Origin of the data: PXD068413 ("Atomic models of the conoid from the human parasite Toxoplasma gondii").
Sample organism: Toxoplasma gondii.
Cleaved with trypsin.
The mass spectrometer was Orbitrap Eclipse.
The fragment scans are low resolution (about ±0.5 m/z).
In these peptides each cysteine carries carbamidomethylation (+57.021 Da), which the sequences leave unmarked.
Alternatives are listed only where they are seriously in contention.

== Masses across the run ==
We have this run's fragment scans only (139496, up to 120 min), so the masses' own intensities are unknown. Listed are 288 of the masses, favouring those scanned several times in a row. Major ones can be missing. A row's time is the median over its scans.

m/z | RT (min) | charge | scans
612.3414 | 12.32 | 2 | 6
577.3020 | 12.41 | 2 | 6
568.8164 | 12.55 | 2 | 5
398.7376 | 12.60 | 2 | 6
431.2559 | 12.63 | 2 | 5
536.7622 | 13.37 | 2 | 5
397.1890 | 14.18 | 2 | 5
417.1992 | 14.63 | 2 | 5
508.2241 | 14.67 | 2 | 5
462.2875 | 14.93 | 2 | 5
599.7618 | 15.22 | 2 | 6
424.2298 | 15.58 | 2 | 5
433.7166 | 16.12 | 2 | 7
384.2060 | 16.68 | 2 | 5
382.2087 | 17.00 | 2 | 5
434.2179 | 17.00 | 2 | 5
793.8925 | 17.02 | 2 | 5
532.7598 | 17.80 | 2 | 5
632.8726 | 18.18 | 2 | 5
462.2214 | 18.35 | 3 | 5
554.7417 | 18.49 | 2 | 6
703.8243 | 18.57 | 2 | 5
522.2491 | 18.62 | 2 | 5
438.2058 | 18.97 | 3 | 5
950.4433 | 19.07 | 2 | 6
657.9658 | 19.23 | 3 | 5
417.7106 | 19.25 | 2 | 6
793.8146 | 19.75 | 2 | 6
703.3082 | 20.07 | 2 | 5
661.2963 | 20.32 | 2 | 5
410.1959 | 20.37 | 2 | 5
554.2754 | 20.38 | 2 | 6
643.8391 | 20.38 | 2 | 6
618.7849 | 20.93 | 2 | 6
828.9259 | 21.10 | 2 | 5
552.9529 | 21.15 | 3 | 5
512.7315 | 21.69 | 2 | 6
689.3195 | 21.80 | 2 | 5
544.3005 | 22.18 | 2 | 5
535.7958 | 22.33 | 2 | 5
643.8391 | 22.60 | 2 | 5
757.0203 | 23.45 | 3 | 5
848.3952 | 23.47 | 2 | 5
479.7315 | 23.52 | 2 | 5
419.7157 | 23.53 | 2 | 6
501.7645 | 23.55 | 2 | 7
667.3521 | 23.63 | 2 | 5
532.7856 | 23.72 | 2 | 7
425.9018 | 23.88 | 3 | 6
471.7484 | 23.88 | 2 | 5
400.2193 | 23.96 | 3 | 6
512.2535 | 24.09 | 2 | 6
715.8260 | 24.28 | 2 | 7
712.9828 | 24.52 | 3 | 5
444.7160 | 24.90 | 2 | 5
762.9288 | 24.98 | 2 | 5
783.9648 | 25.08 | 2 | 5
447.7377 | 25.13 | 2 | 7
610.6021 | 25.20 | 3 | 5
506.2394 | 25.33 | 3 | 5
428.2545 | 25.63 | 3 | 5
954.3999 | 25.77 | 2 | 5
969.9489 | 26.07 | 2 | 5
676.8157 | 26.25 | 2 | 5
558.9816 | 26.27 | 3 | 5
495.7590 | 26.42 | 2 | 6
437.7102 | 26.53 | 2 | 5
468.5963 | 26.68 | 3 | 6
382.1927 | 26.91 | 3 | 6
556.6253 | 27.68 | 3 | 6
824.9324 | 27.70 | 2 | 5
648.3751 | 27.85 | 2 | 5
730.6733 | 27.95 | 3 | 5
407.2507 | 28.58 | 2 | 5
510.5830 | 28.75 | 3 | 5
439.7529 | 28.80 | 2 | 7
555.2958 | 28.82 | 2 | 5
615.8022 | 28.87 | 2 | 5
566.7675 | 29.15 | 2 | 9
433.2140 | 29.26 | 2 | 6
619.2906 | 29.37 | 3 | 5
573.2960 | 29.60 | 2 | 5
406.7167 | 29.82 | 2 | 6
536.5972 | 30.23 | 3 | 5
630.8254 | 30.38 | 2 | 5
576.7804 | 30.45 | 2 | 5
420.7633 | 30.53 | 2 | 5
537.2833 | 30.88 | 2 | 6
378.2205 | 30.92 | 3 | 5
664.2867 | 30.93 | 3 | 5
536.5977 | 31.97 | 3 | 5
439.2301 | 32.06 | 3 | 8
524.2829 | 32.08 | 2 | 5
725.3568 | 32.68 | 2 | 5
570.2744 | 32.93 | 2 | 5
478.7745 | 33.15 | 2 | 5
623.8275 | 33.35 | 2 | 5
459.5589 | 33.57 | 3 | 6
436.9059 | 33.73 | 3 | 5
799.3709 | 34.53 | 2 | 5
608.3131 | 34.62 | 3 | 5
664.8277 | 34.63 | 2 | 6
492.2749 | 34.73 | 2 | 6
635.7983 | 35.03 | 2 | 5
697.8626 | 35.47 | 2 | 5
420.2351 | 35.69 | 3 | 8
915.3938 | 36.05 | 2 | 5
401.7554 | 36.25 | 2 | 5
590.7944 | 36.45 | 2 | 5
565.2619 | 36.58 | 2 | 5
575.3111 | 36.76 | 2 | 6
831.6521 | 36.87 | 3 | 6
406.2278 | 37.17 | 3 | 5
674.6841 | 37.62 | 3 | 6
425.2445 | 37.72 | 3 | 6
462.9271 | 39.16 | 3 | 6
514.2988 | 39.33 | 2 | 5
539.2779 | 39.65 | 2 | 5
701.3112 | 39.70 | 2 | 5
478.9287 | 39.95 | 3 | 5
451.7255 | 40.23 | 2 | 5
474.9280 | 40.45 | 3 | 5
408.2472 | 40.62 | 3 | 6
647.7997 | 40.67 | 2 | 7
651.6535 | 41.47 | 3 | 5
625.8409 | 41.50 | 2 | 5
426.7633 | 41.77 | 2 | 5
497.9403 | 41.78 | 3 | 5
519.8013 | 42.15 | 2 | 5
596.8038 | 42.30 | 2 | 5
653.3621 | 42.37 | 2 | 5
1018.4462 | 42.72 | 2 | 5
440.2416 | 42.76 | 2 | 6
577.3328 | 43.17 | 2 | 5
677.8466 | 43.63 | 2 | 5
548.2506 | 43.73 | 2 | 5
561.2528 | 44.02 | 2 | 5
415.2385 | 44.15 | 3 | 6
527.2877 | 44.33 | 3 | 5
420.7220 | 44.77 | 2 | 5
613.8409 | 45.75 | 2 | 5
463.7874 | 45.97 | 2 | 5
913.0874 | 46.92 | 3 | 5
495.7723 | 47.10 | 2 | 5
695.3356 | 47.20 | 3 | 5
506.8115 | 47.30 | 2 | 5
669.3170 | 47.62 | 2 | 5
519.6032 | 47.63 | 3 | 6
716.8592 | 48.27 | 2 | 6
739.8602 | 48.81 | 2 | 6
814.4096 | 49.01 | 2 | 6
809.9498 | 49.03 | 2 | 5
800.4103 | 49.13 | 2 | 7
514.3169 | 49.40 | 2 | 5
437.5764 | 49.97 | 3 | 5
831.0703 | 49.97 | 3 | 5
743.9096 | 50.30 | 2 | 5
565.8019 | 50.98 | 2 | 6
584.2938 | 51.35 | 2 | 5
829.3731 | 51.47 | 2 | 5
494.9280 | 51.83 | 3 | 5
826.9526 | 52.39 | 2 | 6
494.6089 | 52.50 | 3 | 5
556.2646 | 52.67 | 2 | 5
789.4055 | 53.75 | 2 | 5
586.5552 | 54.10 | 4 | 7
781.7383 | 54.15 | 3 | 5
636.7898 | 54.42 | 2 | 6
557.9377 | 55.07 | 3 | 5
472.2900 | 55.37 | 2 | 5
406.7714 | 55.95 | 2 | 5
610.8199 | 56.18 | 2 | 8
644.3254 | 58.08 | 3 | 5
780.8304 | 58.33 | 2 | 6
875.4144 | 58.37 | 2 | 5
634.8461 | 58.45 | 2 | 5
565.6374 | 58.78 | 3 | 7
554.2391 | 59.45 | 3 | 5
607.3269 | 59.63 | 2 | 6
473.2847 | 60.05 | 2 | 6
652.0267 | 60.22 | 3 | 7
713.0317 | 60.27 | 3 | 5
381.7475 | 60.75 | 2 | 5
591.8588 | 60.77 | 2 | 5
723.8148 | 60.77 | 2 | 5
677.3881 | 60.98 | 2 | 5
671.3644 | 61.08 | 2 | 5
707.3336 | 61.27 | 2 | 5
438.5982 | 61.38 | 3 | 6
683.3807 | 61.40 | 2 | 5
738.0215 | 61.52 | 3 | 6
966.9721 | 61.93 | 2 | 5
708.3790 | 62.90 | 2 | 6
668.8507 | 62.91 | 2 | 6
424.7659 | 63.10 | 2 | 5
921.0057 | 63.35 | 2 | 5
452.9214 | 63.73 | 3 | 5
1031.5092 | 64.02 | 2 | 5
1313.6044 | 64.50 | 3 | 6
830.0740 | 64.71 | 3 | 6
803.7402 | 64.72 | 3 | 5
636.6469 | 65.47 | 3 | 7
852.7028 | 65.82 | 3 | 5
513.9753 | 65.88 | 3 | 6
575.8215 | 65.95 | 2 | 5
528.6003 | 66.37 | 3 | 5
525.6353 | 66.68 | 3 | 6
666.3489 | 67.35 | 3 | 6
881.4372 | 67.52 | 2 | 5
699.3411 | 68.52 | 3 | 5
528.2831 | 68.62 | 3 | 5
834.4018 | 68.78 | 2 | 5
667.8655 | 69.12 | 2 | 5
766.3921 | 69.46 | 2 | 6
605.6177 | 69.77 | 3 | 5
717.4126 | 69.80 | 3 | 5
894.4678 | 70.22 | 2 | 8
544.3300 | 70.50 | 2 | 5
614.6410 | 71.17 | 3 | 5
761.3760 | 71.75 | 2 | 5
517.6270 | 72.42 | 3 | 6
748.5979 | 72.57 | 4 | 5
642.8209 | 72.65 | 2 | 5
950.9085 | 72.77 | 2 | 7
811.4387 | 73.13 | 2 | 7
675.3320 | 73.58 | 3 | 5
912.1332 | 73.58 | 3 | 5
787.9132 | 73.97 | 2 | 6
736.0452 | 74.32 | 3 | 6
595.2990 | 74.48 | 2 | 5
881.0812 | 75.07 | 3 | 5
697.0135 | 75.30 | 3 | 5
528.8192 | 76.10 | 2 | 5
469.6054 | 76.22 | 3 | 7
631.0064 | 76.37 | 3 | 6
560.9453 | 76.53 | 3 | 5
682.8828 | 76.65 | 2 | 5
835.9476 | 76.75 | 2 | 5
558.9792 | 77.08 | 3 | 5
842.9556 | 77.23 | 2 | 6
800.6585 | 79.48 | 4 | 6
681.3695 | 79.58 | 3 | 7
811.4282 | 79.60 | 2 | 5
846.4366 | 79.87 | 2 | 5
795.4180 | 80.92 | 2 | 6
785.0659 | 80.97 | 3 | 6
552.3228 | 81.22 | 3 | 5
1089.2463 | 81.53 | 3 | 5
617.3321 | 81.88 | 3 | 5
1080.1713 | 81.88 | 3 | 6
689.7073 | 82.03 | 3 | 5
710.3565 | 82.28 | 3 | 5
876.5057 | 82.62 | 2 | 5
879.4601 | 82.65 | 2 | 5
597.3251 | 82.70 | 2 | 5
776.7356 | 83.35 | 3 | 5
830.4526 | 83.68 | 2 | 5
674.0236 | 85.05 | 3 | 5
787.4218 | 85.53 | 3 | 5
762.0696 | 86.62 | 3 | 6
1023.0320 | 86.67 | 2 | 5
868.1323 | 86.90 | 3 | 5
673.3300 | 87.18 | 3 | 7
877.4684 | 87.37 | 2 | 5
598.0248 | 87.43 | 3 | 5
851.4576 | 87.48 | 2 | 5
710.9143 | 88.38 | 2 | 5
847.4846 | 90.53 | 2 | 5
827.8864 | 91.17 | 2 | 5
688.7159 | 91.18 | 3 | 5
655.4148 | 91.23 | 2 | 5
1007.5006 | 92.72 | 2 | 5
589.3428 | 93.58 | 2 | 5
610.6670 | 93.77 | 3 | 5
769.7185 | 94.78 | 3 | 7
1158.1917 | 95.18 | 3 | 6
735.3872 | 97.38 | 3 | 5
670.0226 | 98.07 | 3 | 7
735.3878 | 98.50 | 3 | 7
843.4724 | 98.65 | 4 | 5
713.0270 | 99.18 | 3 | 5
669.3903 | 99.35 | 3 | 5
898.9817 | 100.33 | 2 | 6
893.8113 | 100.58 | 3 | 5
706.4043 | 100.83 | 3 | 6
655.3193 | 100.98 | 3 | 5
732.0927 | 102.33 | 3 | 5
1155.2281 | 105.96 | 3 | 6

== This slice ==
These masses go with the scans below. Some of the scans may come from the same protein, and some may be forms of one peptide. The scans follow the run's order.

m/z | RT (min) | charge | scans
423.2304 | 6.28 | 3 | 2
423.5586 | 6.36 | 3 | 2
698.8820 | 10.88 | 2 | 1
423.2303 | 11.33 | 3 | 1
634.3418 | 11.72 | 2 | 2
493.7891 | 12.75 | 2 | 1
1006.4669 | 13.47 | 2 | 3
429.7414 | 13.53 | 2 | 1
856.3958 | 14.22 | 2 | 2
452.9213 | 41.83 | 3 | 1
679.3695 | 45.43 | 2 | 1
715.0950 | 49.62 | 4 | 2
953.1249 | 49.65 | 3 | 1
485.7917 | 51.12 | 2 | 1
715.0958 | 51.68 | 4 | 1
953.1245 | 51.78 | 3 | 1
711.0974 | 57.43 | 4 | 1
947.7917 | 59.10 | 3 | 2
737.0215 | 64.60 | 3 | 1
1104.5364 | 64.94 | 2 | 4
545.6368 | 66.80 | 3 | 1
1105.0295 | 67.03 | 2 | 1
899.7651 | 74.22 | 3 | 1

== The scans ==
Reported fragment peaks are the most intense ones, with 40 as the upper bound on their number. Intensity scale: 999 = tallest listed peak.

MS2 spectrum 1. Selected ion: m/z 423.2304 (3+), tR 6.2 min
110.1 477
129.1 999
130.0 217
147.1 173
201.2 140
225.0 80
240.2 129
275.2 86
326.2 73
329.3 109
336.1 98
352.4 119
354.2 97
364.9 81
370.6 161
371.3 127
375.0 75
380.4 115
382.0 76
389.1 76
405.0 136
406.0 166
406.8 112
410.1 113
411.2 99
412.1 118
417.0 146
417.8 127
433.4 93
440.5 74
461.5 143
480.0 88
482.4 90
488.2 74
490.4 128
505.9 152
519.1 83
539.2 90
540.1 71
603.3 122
Identified fragments: immonium H 110.1, y1-H2O 129.1, y1 147.1, y2-NH3 201.2, b2-H2O 240.2, y3 275.2, b3 329.3, y4 389.1, b8(2+) 440.5, b9-H2O(2+) 488.2, y5 490.4, y10(2+) 505.9, y6 603.3
Peptide call: EKAQAHLTNGAK - high
From: Glyceraldehyde-3-phosphate dehydrogenase (GAPDH1, A0A125YJ40)

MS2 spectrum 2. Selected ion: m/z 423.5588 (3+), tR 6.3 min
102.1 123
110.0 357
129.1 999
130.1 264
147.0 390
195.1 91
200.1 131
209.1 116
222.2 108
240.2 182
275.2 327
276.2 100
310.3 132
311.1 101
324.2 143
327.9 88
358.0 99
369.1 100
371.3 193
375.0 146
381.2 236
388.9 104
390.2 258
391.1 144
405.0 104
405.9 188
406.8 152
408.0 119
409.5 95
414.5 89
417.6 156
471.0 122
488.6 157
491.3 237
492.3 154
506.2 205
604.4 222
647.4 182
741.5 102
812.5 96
Against scan 1, this peptide measures about 0.99 Da heavier. The peaks in common include that scan's y1, y3 and y10(2+).
Identified fragments: a1 102.1, immonium H 110.0, y1-H2O 129.1, y1 147.0, y2-H2O 200.1, b2-H2O 240.2, y3 275.2, b6-H2O(2+) 324.2, y7(2+) 371.3, y4 390.2, prec-H2O(3+) 417.6, y9(2+) 471.0, y5 491.3, y10(2+) 506.2, y6 604.4, b6-H2O 647.4, y7 741.5, y8 812.5
Peptide call: EKAQAHLTN(+0.98)GAK - high
From: Glyceraldehyde-3-phosphate dehydrogenase (GAPDH1, A0A125YJ40)

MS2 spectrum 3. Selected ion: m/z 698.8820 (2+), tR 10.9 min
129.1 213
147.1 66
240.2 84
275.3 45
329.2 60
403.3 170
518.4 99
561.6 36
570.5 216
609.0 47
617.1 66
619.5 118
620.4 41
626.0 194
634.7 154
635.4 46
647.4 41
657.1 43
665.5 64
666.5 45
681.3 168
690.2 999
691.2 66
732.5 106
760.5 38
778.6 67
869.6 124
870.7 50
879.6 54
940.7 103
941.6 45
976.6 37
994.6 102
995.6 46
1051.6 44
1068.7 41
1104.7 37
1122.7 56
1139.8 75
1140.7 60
Compared with scan 2, this peptide measures about 128.09 Da heavier. Recurring here: that scan's y1. Shifted by that mass: scan 2's y3 to 403.3 (y4 here), y4 to 518.4 (y5 here), y5 to 619.5 (y6 here), y6 to 732.5 (y7 here), y7 to 869.6 (y8 here).
Identified fragments: y1 147.1, b2-H2O 240.2, y2 275.3, b3 329.2, y4 403.3, y5 518.4, y11(2+) 570.5, y6 619.5, y6 13C 620.4, y12(2+) 634.7, b6-H2O 647.4, b6 665.5, prec-H2O(2+) 690.2, y7 732.5, b7-H2O 760.5, b7 778.6, y8 869.6, y8 13C 870.7, b8 879.6, y9 940.7, y9 13C 941.6, b9-H2O 976.6, b9 994.6, b9 13C 995.6, y10 1068.7, b11-H2O 1104.7, y11 1139.8, y11 13C 1140.7
Peptide call: EKAQAHLTN(+0.98)GAKK - very high
From: Glyceraldehyde-3-phosphate dehydrogenase (GAPDH1, A0A125YJ40)

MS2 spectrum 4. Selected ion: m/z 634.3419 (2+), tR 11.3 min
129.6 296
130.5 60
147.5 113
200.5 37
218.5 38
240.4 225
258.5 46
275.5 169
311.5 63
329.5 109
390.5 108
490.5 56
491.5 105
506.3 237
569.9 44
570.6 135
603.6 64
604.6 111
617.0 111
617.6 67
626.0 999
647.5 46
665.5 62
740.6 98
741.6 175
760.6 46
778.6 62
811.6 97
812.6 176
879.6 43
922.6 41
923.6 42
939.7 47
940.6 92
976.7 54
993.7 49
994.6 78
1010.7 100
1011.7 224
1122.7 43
Same neutral mass as scan 1, in a different charge state, but 5 min later. Recurring here: that scan's b3, y3, y5 and y6.
Identified fragments: b2-H2O 240.4, y3 275.5, b3-H2O 311.5, b3 329.5, y5 490.5, y11(2+) 569.9, y6 603.6, b6-H2O 647.5, b6 665.5, y7 740.6, b7-H2O 760.6, b7 778.6, y8 811.6, b8 879.6, y9-NH3 922.6, y9 939.7, b9-NH3 976.7, y10 1010.7
Peptide call: EKAQAHLTNGAK - very high
From: Glyceraldehyde-3-phosphate dehydrogenase (GAPDH1, A0A125YJ40)

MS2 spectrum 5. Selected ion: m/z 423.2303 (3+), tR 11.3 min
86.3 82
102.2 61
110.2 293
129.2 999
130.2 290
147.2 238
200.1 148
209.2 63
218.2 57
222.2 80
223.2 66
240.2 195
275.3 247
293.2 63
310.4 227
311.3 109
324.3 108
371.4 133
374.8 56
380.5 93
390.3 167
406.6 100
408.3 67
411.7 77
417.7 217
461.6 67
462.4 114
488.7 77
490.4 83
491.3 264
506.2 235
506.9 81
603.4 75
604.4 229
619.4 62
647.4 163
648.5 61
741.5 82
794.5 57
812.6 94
Same neutral mass as scan 4, in a different charge state and at about the same time. Recurring here: scan 4's y3, y5 and y6.
Identified fragments: immonium L/I 86.3, a1 102.2, immonium H 110.2, y1-H2O 129.2, y1 147.2, y2-H2O 200.1, y2 218.2, b2-H2O 240.2, y3 275.3, y6-H2O(2+) 293.2, b6-H2O(2+) 324.3, y11(3+) 380.5, y8(2+) 406.6, prec-H2O(3+) 417.7, y5 490.4, y10(2+) 506.2, y6 603.4, b6-H2O 647.4, b6-H2O 13C 648.5, y8-NH3 794.5
Peptide call: EKAQAHLTNGAK - very high
From: Glyceraldehyde-3-phosphate dehydrogenase (GAPDH1, A0A125YJ40)

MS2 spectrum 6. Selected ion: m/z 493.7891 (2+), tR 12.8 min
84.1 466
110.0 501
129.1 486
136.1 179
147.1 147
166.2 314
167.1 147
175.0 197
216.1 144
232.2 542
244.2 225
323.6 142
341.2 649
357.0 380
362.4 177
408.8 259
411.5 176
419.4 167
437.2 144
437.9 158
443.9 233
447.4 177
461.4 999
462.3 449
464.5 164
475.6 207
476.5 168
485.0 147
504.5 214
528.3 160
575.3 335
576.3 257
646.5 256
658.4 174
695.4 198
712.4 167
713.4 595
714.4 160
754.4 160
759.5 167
Identified fragments: y1-H2O 129.1, y1 147.1, y2 244.2, y3 341.2, prec-H2O(2+) 485.0, b5 575.3, b6 or y6 646.5, y7 759.5
Peptide call: KVIM(+15.99)SAPPK - very high
From: Glyceraldehyde-3-phosphate dehydrogenase (GAPDH1, A0A125YJ40)

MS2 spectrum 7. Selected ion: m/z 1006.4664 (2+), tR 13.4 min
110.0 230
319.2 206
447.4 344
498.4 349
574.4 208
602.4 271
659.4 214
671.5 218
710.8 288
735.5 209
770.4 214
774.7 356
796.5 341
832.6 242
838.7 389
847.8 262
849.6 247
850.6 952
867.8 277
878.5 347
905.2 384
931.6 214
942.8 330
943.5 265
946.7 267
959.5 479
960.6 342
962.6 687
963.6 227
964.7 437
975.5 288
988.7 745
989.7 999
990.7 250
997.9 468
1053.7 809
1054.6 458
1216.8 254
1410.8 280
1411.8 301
Identified fragments: immonium H 110.0, y3 319.2, y4 447.4, a5 574.4, b5 602.4, b6 659.4, y6 671.5, y7 770.4, y14(2+) 774.7, b7 796.5, b15(2+) 847.8, y16(2+) 867.8, b16(2+) 905.2, a8 931.6, b8 959.5, b8 13C 960.6, prec-H2O(2+) 997.9, y10 1053.7, y10 13C 1054.6, y11 1216.8, y13 1410.8, y13 13C 1411.8
Peptide call: YDSVHGHYPGEVSHKDGK - very high
From: Glyceraldehyde-3-phosphate dehydrogenase (GAPDH1, A0A125YJ40)

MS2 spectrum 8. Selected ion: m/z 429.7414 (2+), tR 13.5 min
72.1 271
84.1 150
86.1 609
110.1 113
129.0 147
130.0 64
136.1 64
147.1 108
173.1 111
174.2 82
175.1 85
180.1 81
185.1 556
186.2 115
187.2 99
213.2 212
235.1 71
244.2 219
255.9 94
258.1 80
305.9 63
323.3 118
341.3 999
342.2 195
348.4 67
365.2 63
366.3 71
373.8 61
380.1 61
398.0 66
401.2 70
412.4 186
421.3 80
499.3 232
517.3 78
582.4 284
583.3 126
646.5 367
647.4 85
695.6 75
Compared with scan 6, this peptide measures about 128.10 Da lighter. Recurring here: that scan's y1, y2 and y3.
Identified fragments: immonium L/I 86.1, y1 147.1, a2 185.1, b2 213.2, y2 244.2, y3-H2O 323.3, y3 341.3, y4 412.4, y5 499.3, y6 646.5, y6 13C 647.4
Peptide call: VIM(+15.99)SAPPK - very high
From: Glyceraldehyde-3-phosphate dehydrogenase (GAPDH1, A0A125YJ40)

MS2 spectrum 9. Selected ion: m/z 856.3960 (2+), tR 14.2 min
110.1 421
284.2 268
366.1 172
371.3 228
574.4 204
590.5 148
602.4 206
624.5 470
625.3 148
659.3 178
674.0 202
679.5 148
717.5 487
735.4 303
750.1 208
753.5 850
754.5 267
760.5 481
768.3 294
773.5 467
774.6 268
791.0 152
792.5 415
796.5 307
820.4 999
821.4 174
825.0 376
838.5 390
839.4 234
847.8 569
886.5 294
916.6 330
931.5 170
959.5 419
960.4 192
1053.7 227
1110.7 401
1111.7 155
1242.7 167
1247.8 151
Compared with scan 7, the neutral mass is about 300.14 Da lighter. Recurring here: scan 7's b5, b6, b7 and b8. Shifted by that mass, divided by the ion's charge: that scan's y6 to 371.3 (y3 here), y10 to 753.5 (y7 here), y11 to 916.6 (y8 here), y13 to 1110.7 (y10 here), y14(2+) to 624.5 (y11(2+) here).
Identified fragments: immonium H 110.1, y2 284.2, b3 366.1, y3 371.3, a5 574.4, b5 602.4, y11(2+) 624.5, b6 659.3, y12(2+) 674.0, y13(2+) 717.5, y7 753.5, y7 13C 754.5, b7 796.5, prec-H2O(2+) 847.8, y8 916.6, a8 931.5, b8 959.5, b8 13C 960.4, y9 1053.7, y10 1110.7, y10 13C 1111.7, b11 1242.7, y11 1247.8
Peptide call: YDSVHGHYPGEVSHK - very high
From: Glyceraldehyde-3-phosphate dehydrogenase (GAPDH1, A0A125YJ40)

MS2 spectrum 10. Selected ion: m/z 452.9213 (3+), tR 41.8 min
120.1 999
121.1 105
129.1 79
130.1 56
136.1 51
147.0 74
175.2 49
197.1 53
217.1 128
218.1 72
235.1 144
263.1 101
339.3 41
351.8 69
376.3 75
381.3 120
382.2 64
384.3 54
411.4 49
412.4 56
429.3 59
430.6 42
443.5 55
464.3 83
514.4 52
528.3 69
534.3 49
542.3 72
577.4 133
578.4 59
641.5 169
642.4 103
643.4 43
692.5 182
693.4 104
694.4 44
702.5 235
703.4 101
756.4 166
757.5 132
Identified fragments: y1-H2O 129.1, y1 147.0, y8(2+) 351.8, y6 534.3, b6 542.3, y8 702.5, y8 13C 703.4
Peptide call: SAGVNIIPASTGAAK - high
From: Glyceraldehyde-3-phosphate dehydrogenase (GAPDH1, A0A125YJ40)

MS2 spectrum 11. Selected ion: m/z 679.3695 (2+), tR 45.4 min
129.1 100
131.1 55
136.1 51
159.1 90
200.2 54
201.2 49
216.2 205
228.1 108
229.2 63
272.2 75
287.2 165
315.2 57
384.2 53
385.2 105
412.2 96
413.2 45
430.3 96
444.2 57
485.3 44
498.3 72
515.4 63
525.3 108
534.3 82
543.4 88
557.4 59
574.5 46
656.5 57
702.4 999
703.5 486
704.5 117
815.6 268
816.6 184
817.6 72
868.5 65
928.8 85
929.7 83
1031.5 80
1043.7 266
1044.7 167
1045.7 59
Identified fragments: y1-H2O 129.1, a2 131.1, b2 159.1, y2-H2O 200.2, b3 216.2, y3-NH3 272.2, a4 287.2, b4 315.2, b5-H2O 412.2, b5 430.3, a6 515.4, b6-H2O 525.3, y6 534.3, b6 543.4, b7 656.5, y8 702.4, y8 13C 703.5, y9 815.6, y10 928.8, y11 1043.7, y11 13C 1044.7
Peptide call: SAGVN(+0.98)IIPASTGAAK - very high
From: Glyceraldehyde-3-phosphate dehydrogenase (GAPDH1, A0A125YJ40)

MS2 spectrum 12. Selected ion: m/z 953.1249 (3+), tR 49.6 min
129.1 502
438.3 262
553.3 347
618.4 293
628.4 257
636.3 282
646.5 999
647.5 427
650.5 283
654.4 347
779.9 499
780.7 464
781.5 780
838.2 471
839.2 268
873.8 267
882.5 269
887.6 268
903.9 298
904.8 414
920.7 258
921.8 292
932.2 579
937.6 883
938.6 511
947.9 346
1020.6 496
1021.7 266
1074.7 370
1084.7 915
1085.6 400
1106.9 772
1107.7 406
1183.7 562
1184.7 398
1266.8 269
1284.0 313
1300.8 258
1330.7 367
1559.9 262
Identified fragments: y3 438.3, y4 553.3, a6 618.4, b6-H2O 628.4, b6 646.5, b6 13C 647.5, b12(2+) 650.5, y13(2+) 779.9, y6 781.5, b15(2+) 838.2, b16(2+) 887.6, y8 937.6, y8 13C 938.6, y9 1084.7, y9 13C 1085.6, y19(2+) 1106.9, y10 1183.7, y10 13C 1184.7, y11 1330.7
Peptide call: KVIM(+15.99)SAPPKDDTPMFVM(+15.99)GVNNDQYK - high
From: Glyceraldehyde-3-phosphate dehydrogenase (GAPDH1, A0A125YJ40)

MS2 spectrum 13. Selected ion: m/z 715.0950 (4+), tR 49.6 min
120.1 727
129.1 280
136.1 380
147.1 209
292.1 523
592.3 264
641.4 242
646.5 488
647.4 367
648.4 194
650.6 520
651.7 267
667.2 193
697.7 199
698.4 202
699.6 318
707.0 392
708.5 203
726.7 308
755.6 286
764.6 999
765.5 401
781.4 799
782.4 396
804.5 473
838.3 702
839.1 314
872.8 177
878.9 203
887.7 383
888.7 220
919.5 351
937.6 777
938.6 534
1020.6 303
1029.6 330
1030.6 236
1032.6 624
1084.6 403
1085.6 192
The same neutral mass as scan 12, at another charge and at about the same time. Recurring here: that scan's b6, b12(2+), b15(2+), b16(2+), y6, y8 and y9.
Identified fragments: immonium F 120.1, y1-H2O 129.1, immonium Y 136.1, y1 147.1, b16(3+) or y10(2+) 592.3, b12-H2O(2+) or b17(3+) 641.4, b6 646.5, b12(2+) 650.6, y5 667.2, b14-H2O(2+) 755.6, b14(2+) 764.6, y6 781.4, y6 13C 782.4, b15(2+) 838.3, b16(2+) 887.7, y8 937.6, y8 13C 938.6, y9 1084.6, y9 13C 1085.6
Peptide call: KVIM(+15.99)SAPPKDDTPMFVM(+15.99)GVNNDQYK - high
From: Glyceraldehyde-3-phosphate dehydrogenase (GAPDH1, A0A125YJ40)

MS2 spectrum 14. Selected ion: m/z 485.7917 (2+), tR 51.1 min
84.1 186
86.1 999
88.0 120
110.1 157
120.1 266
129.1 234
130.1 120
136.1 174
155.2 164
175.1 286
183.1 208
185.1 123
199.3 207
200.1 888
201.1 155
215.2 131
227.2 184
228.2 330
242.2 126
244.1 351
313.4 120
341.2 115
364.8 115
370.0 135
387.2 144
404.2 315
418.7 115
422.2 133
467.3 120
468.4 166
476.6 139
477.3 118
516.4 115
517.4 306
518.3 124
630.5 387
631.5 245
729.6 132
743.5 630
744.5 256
Identified fragments: immonium L/I 86.1, y1-H2O 129.1, a2 200.1, y2-NH3 227.2, b2 228.2, y2 244.1, a3 313.4, b3 341.2, y3-NH3 387.2, y3 404.2, y4 517.4, y4 13C 518.3, y5 630.5, y6 743.5, y6 13C 744.5
Peptide call: NIILICPK - high

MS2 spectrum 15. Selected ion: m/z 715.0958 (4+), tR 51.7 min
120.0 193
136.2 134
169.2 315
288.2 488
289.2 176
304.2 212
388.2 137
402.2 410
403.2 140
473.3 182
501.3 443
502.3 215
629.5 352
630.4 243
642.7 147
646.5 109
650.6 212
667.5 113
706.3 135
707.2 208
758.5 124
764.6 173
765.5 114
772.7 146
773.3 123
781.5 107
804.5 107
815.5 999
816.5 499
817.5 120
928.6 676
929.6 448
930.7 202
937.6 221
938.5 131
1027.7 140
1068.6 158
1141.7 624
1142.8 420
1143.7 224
The same neutral mass as scan 12, at another charge, but 2 min later. A modification may sit on another residue here, which would move the fragments between the two sites. Shared peaks include scan 12's b6, b12(2+), y6 and y8.
Identified fragments: immonium F 120.0, immonium Y 136.2, b5(2+) 288.2, b6 646.5, b12(2+) 650.6, y5 or y17-H2O(3+) 667.5, b14(2+) 772.7, y6 781.5, y8 937.6, y8 13C 938.5, y9 1068.6, y20(2+) 1141.7
Peptide call: KVIM(+15.99)SAPPKDDTPM(+15.99)FVMGVNNDQYK - moderate; KVIM(+15.99)SAPPKDDTPMFVM(+15.99)GVNNDQYK - very low
From: Glyceraldehyde-3-phosphate dehydrogenase (GAPDH1, A0A125YJ40)

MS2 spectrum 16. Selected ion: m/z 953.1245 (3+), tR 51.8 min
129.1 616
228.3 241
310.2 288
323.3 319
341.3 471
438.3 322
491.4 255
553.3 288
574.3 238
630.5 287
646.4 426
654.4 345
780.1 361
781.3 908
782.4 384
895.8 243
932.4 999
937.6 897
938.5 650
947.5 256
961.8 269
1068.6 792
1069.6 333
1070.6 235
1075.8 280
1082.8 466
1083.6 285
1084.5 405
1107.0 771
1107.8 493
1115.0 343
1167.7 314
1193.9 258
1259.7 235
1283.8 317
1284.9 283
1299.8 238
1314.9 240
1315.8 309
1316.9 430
The same neutral mass as scan 13, in a different charge state, but 2 min later. A modification may sit on another residue here, which would move the fragments between the two sites. Shared peaks include scan 13's b6, y6 and y8.
Identified fragments: y1-H2O 129.1, b2 228.3, y2 310.2, b3-H2O 323.3, b3 341.3, y3 438.3, y4 553.3, b6 646.4, y13(2+) 780.1, y6 781.3, y6 13C 782.4, b16(2+) 895.8, y8 937.6, y8 13C 938.5, prec-H2O(3+) 947.5, y9 1068.6, y9 13C 1069.6, y19(2+) 1107.0, y10 1167.7, b12 1299.8, y23(2+) 1315.8
Peptide call: KVIM(+15.99)SAPPKDDTPM(+15.99)FVMGVNNDQYK - high
From: Glyceraldehyde-3-phosphate dehydrogenase (GAPDH1, A0A125YJ40)

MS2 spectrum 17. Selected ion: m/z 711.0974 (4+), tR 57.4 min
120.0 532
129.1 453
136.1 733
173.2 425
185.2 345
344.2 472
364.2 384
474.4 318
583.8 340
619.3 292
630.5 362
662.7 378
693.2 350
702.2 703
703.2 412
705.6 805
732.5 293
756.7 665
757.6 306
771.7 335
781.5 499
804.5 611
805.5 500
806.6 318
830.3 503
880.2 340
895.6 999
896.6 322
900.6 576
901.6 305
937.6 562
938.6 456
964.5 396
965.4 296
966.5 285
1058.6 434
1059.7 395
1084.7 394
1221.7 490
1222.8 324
Compared with scan 13, the neutral mass is about 15.99 Da lighter. The peaks in common include scan 13's y6, y8 and y9. Moved by the same mass, divided by the ion's charge: scan 13's b6 to 630.5, b14(2+) to 756.7, b15(2+) to 830.3.
Identified fragments: immonium F 120.0, y1-H2O 129.1, immonium Y 136.1, b7(2+) 364.2, b6 630.5, b14(2+) 756.7, y6 781.5, b15(2+) 830.3, y8 937.6, y9 1084.7
Peptide call: KVIMSAPPKDDTPMFVM(+15.99)GVNNDQYK - moderate; KVIMSAPPKDDTPM(+15.99)FVMGVNNDQYK - very low
From: Glyceraldehyde-3-phosphate dehydrogenase (GAPDH1, A0A125YJ40)

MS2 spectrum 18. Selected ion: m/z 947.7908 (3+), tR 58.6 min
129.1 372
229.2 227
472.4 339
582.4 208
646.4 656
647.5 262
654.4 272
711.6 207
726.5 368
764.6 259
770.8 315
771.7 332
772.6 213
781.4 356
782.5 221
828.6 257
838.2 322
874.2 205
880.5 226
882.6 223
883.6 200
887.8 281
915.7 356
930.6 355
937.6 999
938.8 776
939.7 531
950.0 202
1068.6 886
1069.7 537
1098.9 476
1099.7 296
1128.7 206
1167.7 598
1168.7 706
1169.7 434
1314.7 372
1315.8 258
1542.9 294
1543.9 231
Compared with scan 13, the neutral mass is about 16.00 Da lighter. The peaks in common include that scan's b6, b14(2+), b15(2+), b16(2+), y6 and y8. Moved by the same mass: that scan's y9 to 1068.6.
Identified fragments: y1-H2O 129.1, b6 646.4, b6 13C 647.5, b7-NH3 726.5, b14(2+) 764.6, y13(2+) 771.7, y6 781.4, y6 13C 782.5, b15(2+) 838.2, y7 880.5, b16(2+) 887.8, y8 937.6, y9 1068.6, y9 13C 1069.7, y19(2+) 1098.9, y10 1167.7, y11 1314.7, y11 13C 1315.8, y13 1542.9, y13 13C 1543.9
Peptide call: KVIM(+15.99)SAPPKDDTPMFVMGVNNDQYK - high
From: Glyceraldehyde-3-phosphate dehydrogenase (GAPDH1, A0A125YJ40)

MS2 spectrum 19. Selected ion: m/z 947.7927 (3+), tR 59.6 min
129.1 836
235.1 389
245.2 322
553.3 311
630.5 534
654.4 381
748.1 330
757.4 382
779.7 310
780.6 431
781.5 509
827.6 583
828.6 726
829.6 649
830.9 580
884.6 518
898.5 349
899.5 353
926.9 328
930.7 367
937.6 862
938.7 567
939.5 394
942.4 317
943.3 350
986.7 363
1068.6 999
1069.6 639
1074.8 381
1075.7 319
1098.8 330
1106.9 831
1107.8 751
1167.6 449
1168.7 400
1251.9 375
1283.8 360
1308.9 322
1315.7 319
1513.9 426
Same precursor as scan 18. A modification may sit on another residue here, which would move the fragments between the two sites. Shared peaks include that scan's y6, y8, y9 and y10.
Identified fragments: y1-H2O 129.1, y4 553.3, b6 630.5, y6 781.5, y8 937.6, y8 13C 938.7, y9 1068.6, y9 13C 1069.6, y19(2+) 1106.9, y10 1167.6, y10 13C 1168.7, b12 1283.8
Peptide call: KVIMSAPPKDDTPM(+15.99)FVMGVNNDQYK - high
From: Glyceraldehyde-3-phosphate dehydrogenase (GAPDH1, A0A125YJ40)

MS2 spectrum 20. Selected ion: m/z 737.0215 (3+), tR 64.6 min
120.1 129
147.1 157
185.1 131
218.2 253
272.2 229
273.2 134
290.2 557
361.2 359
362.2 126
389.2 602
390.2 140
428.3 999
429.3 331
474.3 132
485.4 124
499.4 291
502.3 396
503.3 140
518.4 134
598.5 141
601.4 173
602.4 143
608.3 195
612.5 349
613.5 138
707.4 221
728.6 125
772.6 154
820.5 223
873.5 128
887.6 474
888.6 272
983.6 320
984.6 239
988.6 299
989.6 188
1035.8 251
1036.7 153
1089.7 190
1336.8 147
Identified fragments: y1 or a2 147.1, y2 218.2, b3-H2O 272.2, b3 290.2, a4 361.2, b4 389.2, b4 13C 390.2, y4 428.3, y4 13C 429.3, a5 474.3, b5-NH3 485.4, y5 499.4, b5 502.3, b5 13C 503.3, b6 601.4, y6 612.5, y6 13C 613.5, y7 772.6, b9 873.5, y8 887.6, y8 13C 888.6, y9 988.6, y9 13C 989.6, y10 1089.7, y12 1336.8
Peptide call: SSDVIVSNASCTTN(+0.98)CLAPLAK - very high
From: Glyceraldehyde-3-phosphate dehydrogenase (GAPDH1, A0A125YJ40)

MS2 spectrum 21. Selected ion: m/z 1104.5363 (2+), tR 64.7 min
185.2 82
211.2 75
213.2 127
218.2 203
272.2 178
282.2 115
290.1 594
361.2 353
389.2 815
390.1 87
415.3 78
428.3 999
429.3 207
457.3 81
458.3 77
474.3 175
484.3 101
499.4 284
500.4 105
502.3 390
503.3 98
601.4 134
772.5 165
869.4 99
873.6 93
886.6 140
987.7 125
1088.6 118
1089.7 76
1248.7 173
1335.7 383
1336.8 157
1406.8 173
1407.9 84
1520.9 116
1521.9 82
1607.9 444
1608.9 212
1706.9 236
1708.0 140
Relative to scan 20, this peptide measures about 0.98 Da lighter. Recurring here: scan 20's b4, b5, b6, b9, y2, y4, y5 and y7.
Identified fragments: y2 218.2, b3-H2O 272.2, b3 290.1, a4 361.2, b4 389.2, b4 13C 390.1, y4 428.3, y4 13C 429.3, a5 474.3, b5-H2O 484.3, y5 499.4, y5 13C 500.4, b5 502.3, b5 13C 503.3, b6 601.4, y7 772.5, b9 873.6, y8 886.6, y9 987.7, y10 1088.6, y10 13C 1089.7, y11 1248.7, y12 1335.7, y12 13C 1336.8, y13 1406.8, y13 13C 1407.9, y14 1520.9, y14 13C 1521.9, y15 1607.9, y15 13C 1608.9, y16 1706.9, y16 13C 1708.0
Peptide call: SSDVIVSNASCTTNCLAPLAK - very high
From: Glyceraldehyde-3-phosphate dehydrogenase (GAPDH1, A0A125YJ40)

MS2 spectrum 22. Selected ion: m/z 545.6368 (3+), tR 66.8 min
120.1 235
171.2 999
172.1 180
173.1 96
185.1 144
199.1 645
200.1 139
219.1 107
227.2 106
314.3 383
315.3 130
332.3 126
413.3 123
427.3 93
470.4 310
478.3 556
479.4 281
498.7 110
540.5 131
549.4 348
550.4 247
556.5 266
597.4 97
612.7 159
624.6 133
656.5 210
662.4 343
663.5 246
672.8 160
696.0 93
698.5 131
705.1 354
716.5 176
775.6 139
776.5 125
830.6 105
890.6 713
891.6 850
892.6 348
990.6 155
Identified fragments: immonium F 120.1, a2 199.1, b2 227.2, y8(3+) 314.3, y8(2+) 470.4, y9(2+) 498.7, y10(2+) 556.5, y5 597.4, y11(2+) or b12-H2O(2+) 612.7, y12(2+) 656.5, y6 698.5, y13(2+) 705.1
Peptide call: IIPSLN(+0.98)GKLTGM(+15.99)AFR - very high
From: Glyceraldehyde-3-phosphate dehydrogenase (GAPDH1, A0A125YJ40)

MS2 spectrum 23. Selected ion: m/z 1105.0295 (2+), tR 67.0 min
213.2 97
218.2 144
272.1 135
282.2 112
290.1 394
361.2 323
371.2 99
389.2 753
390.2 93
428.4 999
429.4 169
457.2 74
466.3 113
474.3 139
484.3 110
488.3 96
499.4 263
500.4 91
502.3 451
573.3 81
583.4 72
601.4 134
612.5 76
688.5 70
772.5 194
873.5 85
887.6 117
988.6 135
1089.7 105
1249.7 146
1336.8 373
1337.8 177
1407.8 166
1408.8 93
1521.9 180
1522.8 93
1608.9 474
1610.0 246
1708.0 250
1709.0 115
The same neutral mass as scan 20, in a different charge state, but 2 min later. The peaks in common include scan 20's y4, y5, y6, y7, y8, y9, y10 and y12.
Identified fragments: y2 218.2, b3-H2O 272.1, b3 290.1, a4 361.2, b4-H2O 371.2, b4 389.2, b4 13C 390.2, y4 428.4, y4 13C 429.4, a5 474.3, b5-H2O 484.3, y5 499.4, y5 13C 500.4, b5 502.3, a6 573.3, b6-H2O 583.4, b6 601.4, y6 612.5, b7 688.5, y7 772.5, b9 873.5, y8 887.6, y9 988.6, y10 1089.7, y11 1249.7, y12 1336.8, y12 13C 1337.8, y13 1407.8, y13 13C 1408.8, y14 1521.9, y14 13C 1522.8, y15 1608.9, y15 13C 1610.0, y16 1708.0, y16 13C 1709.0
Peptide call: SSDVIVSNASCTTN(+0.98)CLAPLAK - very high
From: Glyceraldehyde-3-phosphate dehydrogenase (GAPDH1, A0A125YJ40)

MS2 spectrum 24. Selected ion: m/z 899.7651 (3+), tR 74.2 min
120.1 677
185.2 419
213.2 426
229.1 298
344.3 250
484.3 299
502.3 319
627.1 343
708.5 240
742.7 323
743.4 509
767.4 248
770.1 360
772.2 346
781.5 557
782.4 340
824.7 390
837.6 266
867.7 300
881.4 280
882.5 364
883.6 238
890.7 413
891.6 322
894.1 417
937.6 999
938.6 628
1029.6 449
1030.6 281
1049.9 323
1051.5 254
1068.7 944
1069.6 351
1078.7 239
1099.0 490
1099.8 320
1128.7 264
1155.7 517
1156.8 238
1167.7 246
Compared with scan 18, this peptide measures about 144.08 Da lighter. Shared peaks include that scan's y6, y8, y9, y10 and y19(2+). Shifted by that mass: that scan's b6 to 502.3 (b5 here).
Identified fragments: immonium F 120.1, a2 185.2, b2 213.2, b3 344.3, b5-H2O 484.3, b5 502.3, b12(2+) 627.1, y13(2+) 772.2, y6 781.5, y6 13C 782.4, b8 824.7, b16(2+) 881.4, prec-H2O(3+) 894.1, y8 937.6, y8 13C 938.6, y18(2+) 1049.9, y9-NH3 1051.5, y9 1068.7, y9 13C 1069.6, y19(2+) 1099.0, b11 1155.7, b11 13C 1156.8, y10 1167.7
Peptide call: VIMSAPPKDDTPMFVMGVNNDQYK - high
From: Glyceraldehyde-3-phosphate dehydrogenase (GAPDH1, A0A125YJ40)

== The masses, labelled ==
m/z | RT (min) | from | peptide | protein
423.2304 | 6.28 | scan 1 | EKAQAHLTNGAK | GAPDH1
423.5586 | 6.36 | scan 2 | EKAQAHLTN(+0.98)GAK | GAPDH1
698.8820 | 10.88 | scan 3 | EKAQAHLTN(+0.98)GAKK | GAPDH1
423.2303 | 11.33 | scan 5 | EKAQAHLTNGAK | GAPDH1
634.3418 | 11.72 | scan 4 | EKAQAHLTNGAK | GAPDH1
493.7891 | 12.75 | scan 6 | KVIM(+15.99)SAPPK | GAPDH1
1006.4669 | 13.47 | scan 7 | YDSVHGHYPGEVSHKDGK | GAPDH1
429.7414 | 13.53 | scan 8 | VIM(+15.99)SAPPK | GAPDH1
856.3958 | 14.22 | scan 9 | YDSVHGHYPGEVSHK | GAPDH1
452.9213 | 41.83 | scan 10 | SAGVNIIPASTGAAK | GAPDH1
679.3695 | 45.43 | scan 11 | SAGVN(+0.98)IIPASTGAAK | GAPDH1
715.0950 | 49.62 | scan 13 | KVIM(+15.99)SAPPKDDTPMFVM(+15.99)GVNNDQYK | GAPDH1
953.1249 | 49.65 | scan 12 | KVIM(+15.99)SAPPKDDTPMFVM(+15.99)GVNNDQYK | GAPDH1
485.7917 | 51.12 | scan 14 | NIILICPK | -
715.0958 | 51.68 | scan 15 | KVIM(+15.99)SAPPKDDTPM(+15.99)FVMGVNNDQYK (site uncertain) | GAPDH1
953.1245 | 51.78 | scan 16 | KVIM(+15.99)SAPPKDDTPM(+15.99)FVMGVNNDQYK | GAPDH1
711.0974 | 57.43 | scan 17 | KVIMSAPPKDDTPMFVM(+15.99)GVNNDQYK (site uncertain) | GAPDH1
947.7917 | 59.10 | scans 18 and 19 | KVIM(+15.99)SAPPKDDTPMFVMGVNNDQYK | GAPDH1
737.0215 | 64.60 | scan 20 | SSDVIVSNASCTTN(+0.98)CLAPLAK | GAPDH1
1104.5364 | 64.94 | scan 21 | SSDVIVSNASCTTNCLAPLAK | GAPDH1
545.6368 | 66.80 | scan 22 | IIPSLN(+0.98)GKLTGM(+15.99)AFR | GAPDH1
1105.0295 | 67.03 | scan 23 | SSDVIVSNASCTTN(+0.98)CLAPLAK | GAPDH1
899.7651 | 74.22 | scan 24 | VIMSAPPKDDTPMFVMGVNNDQYK | GAPDH1

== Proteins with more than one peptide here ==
- Scans 1, 2, 3, 4, 5, 6, 7, 8, 9, 10, 11, 12, 13, 15, 16, 17, 18, 19, 20, 21, 22, 23 and 24: 11 peptides of Glyceraldehyde-3-phosphate dehydrogenase (GAPDH1, A0A125YJ40). These scans cover residues 197-214, 254-311, 352-366 and 371-385 of its 489 residues.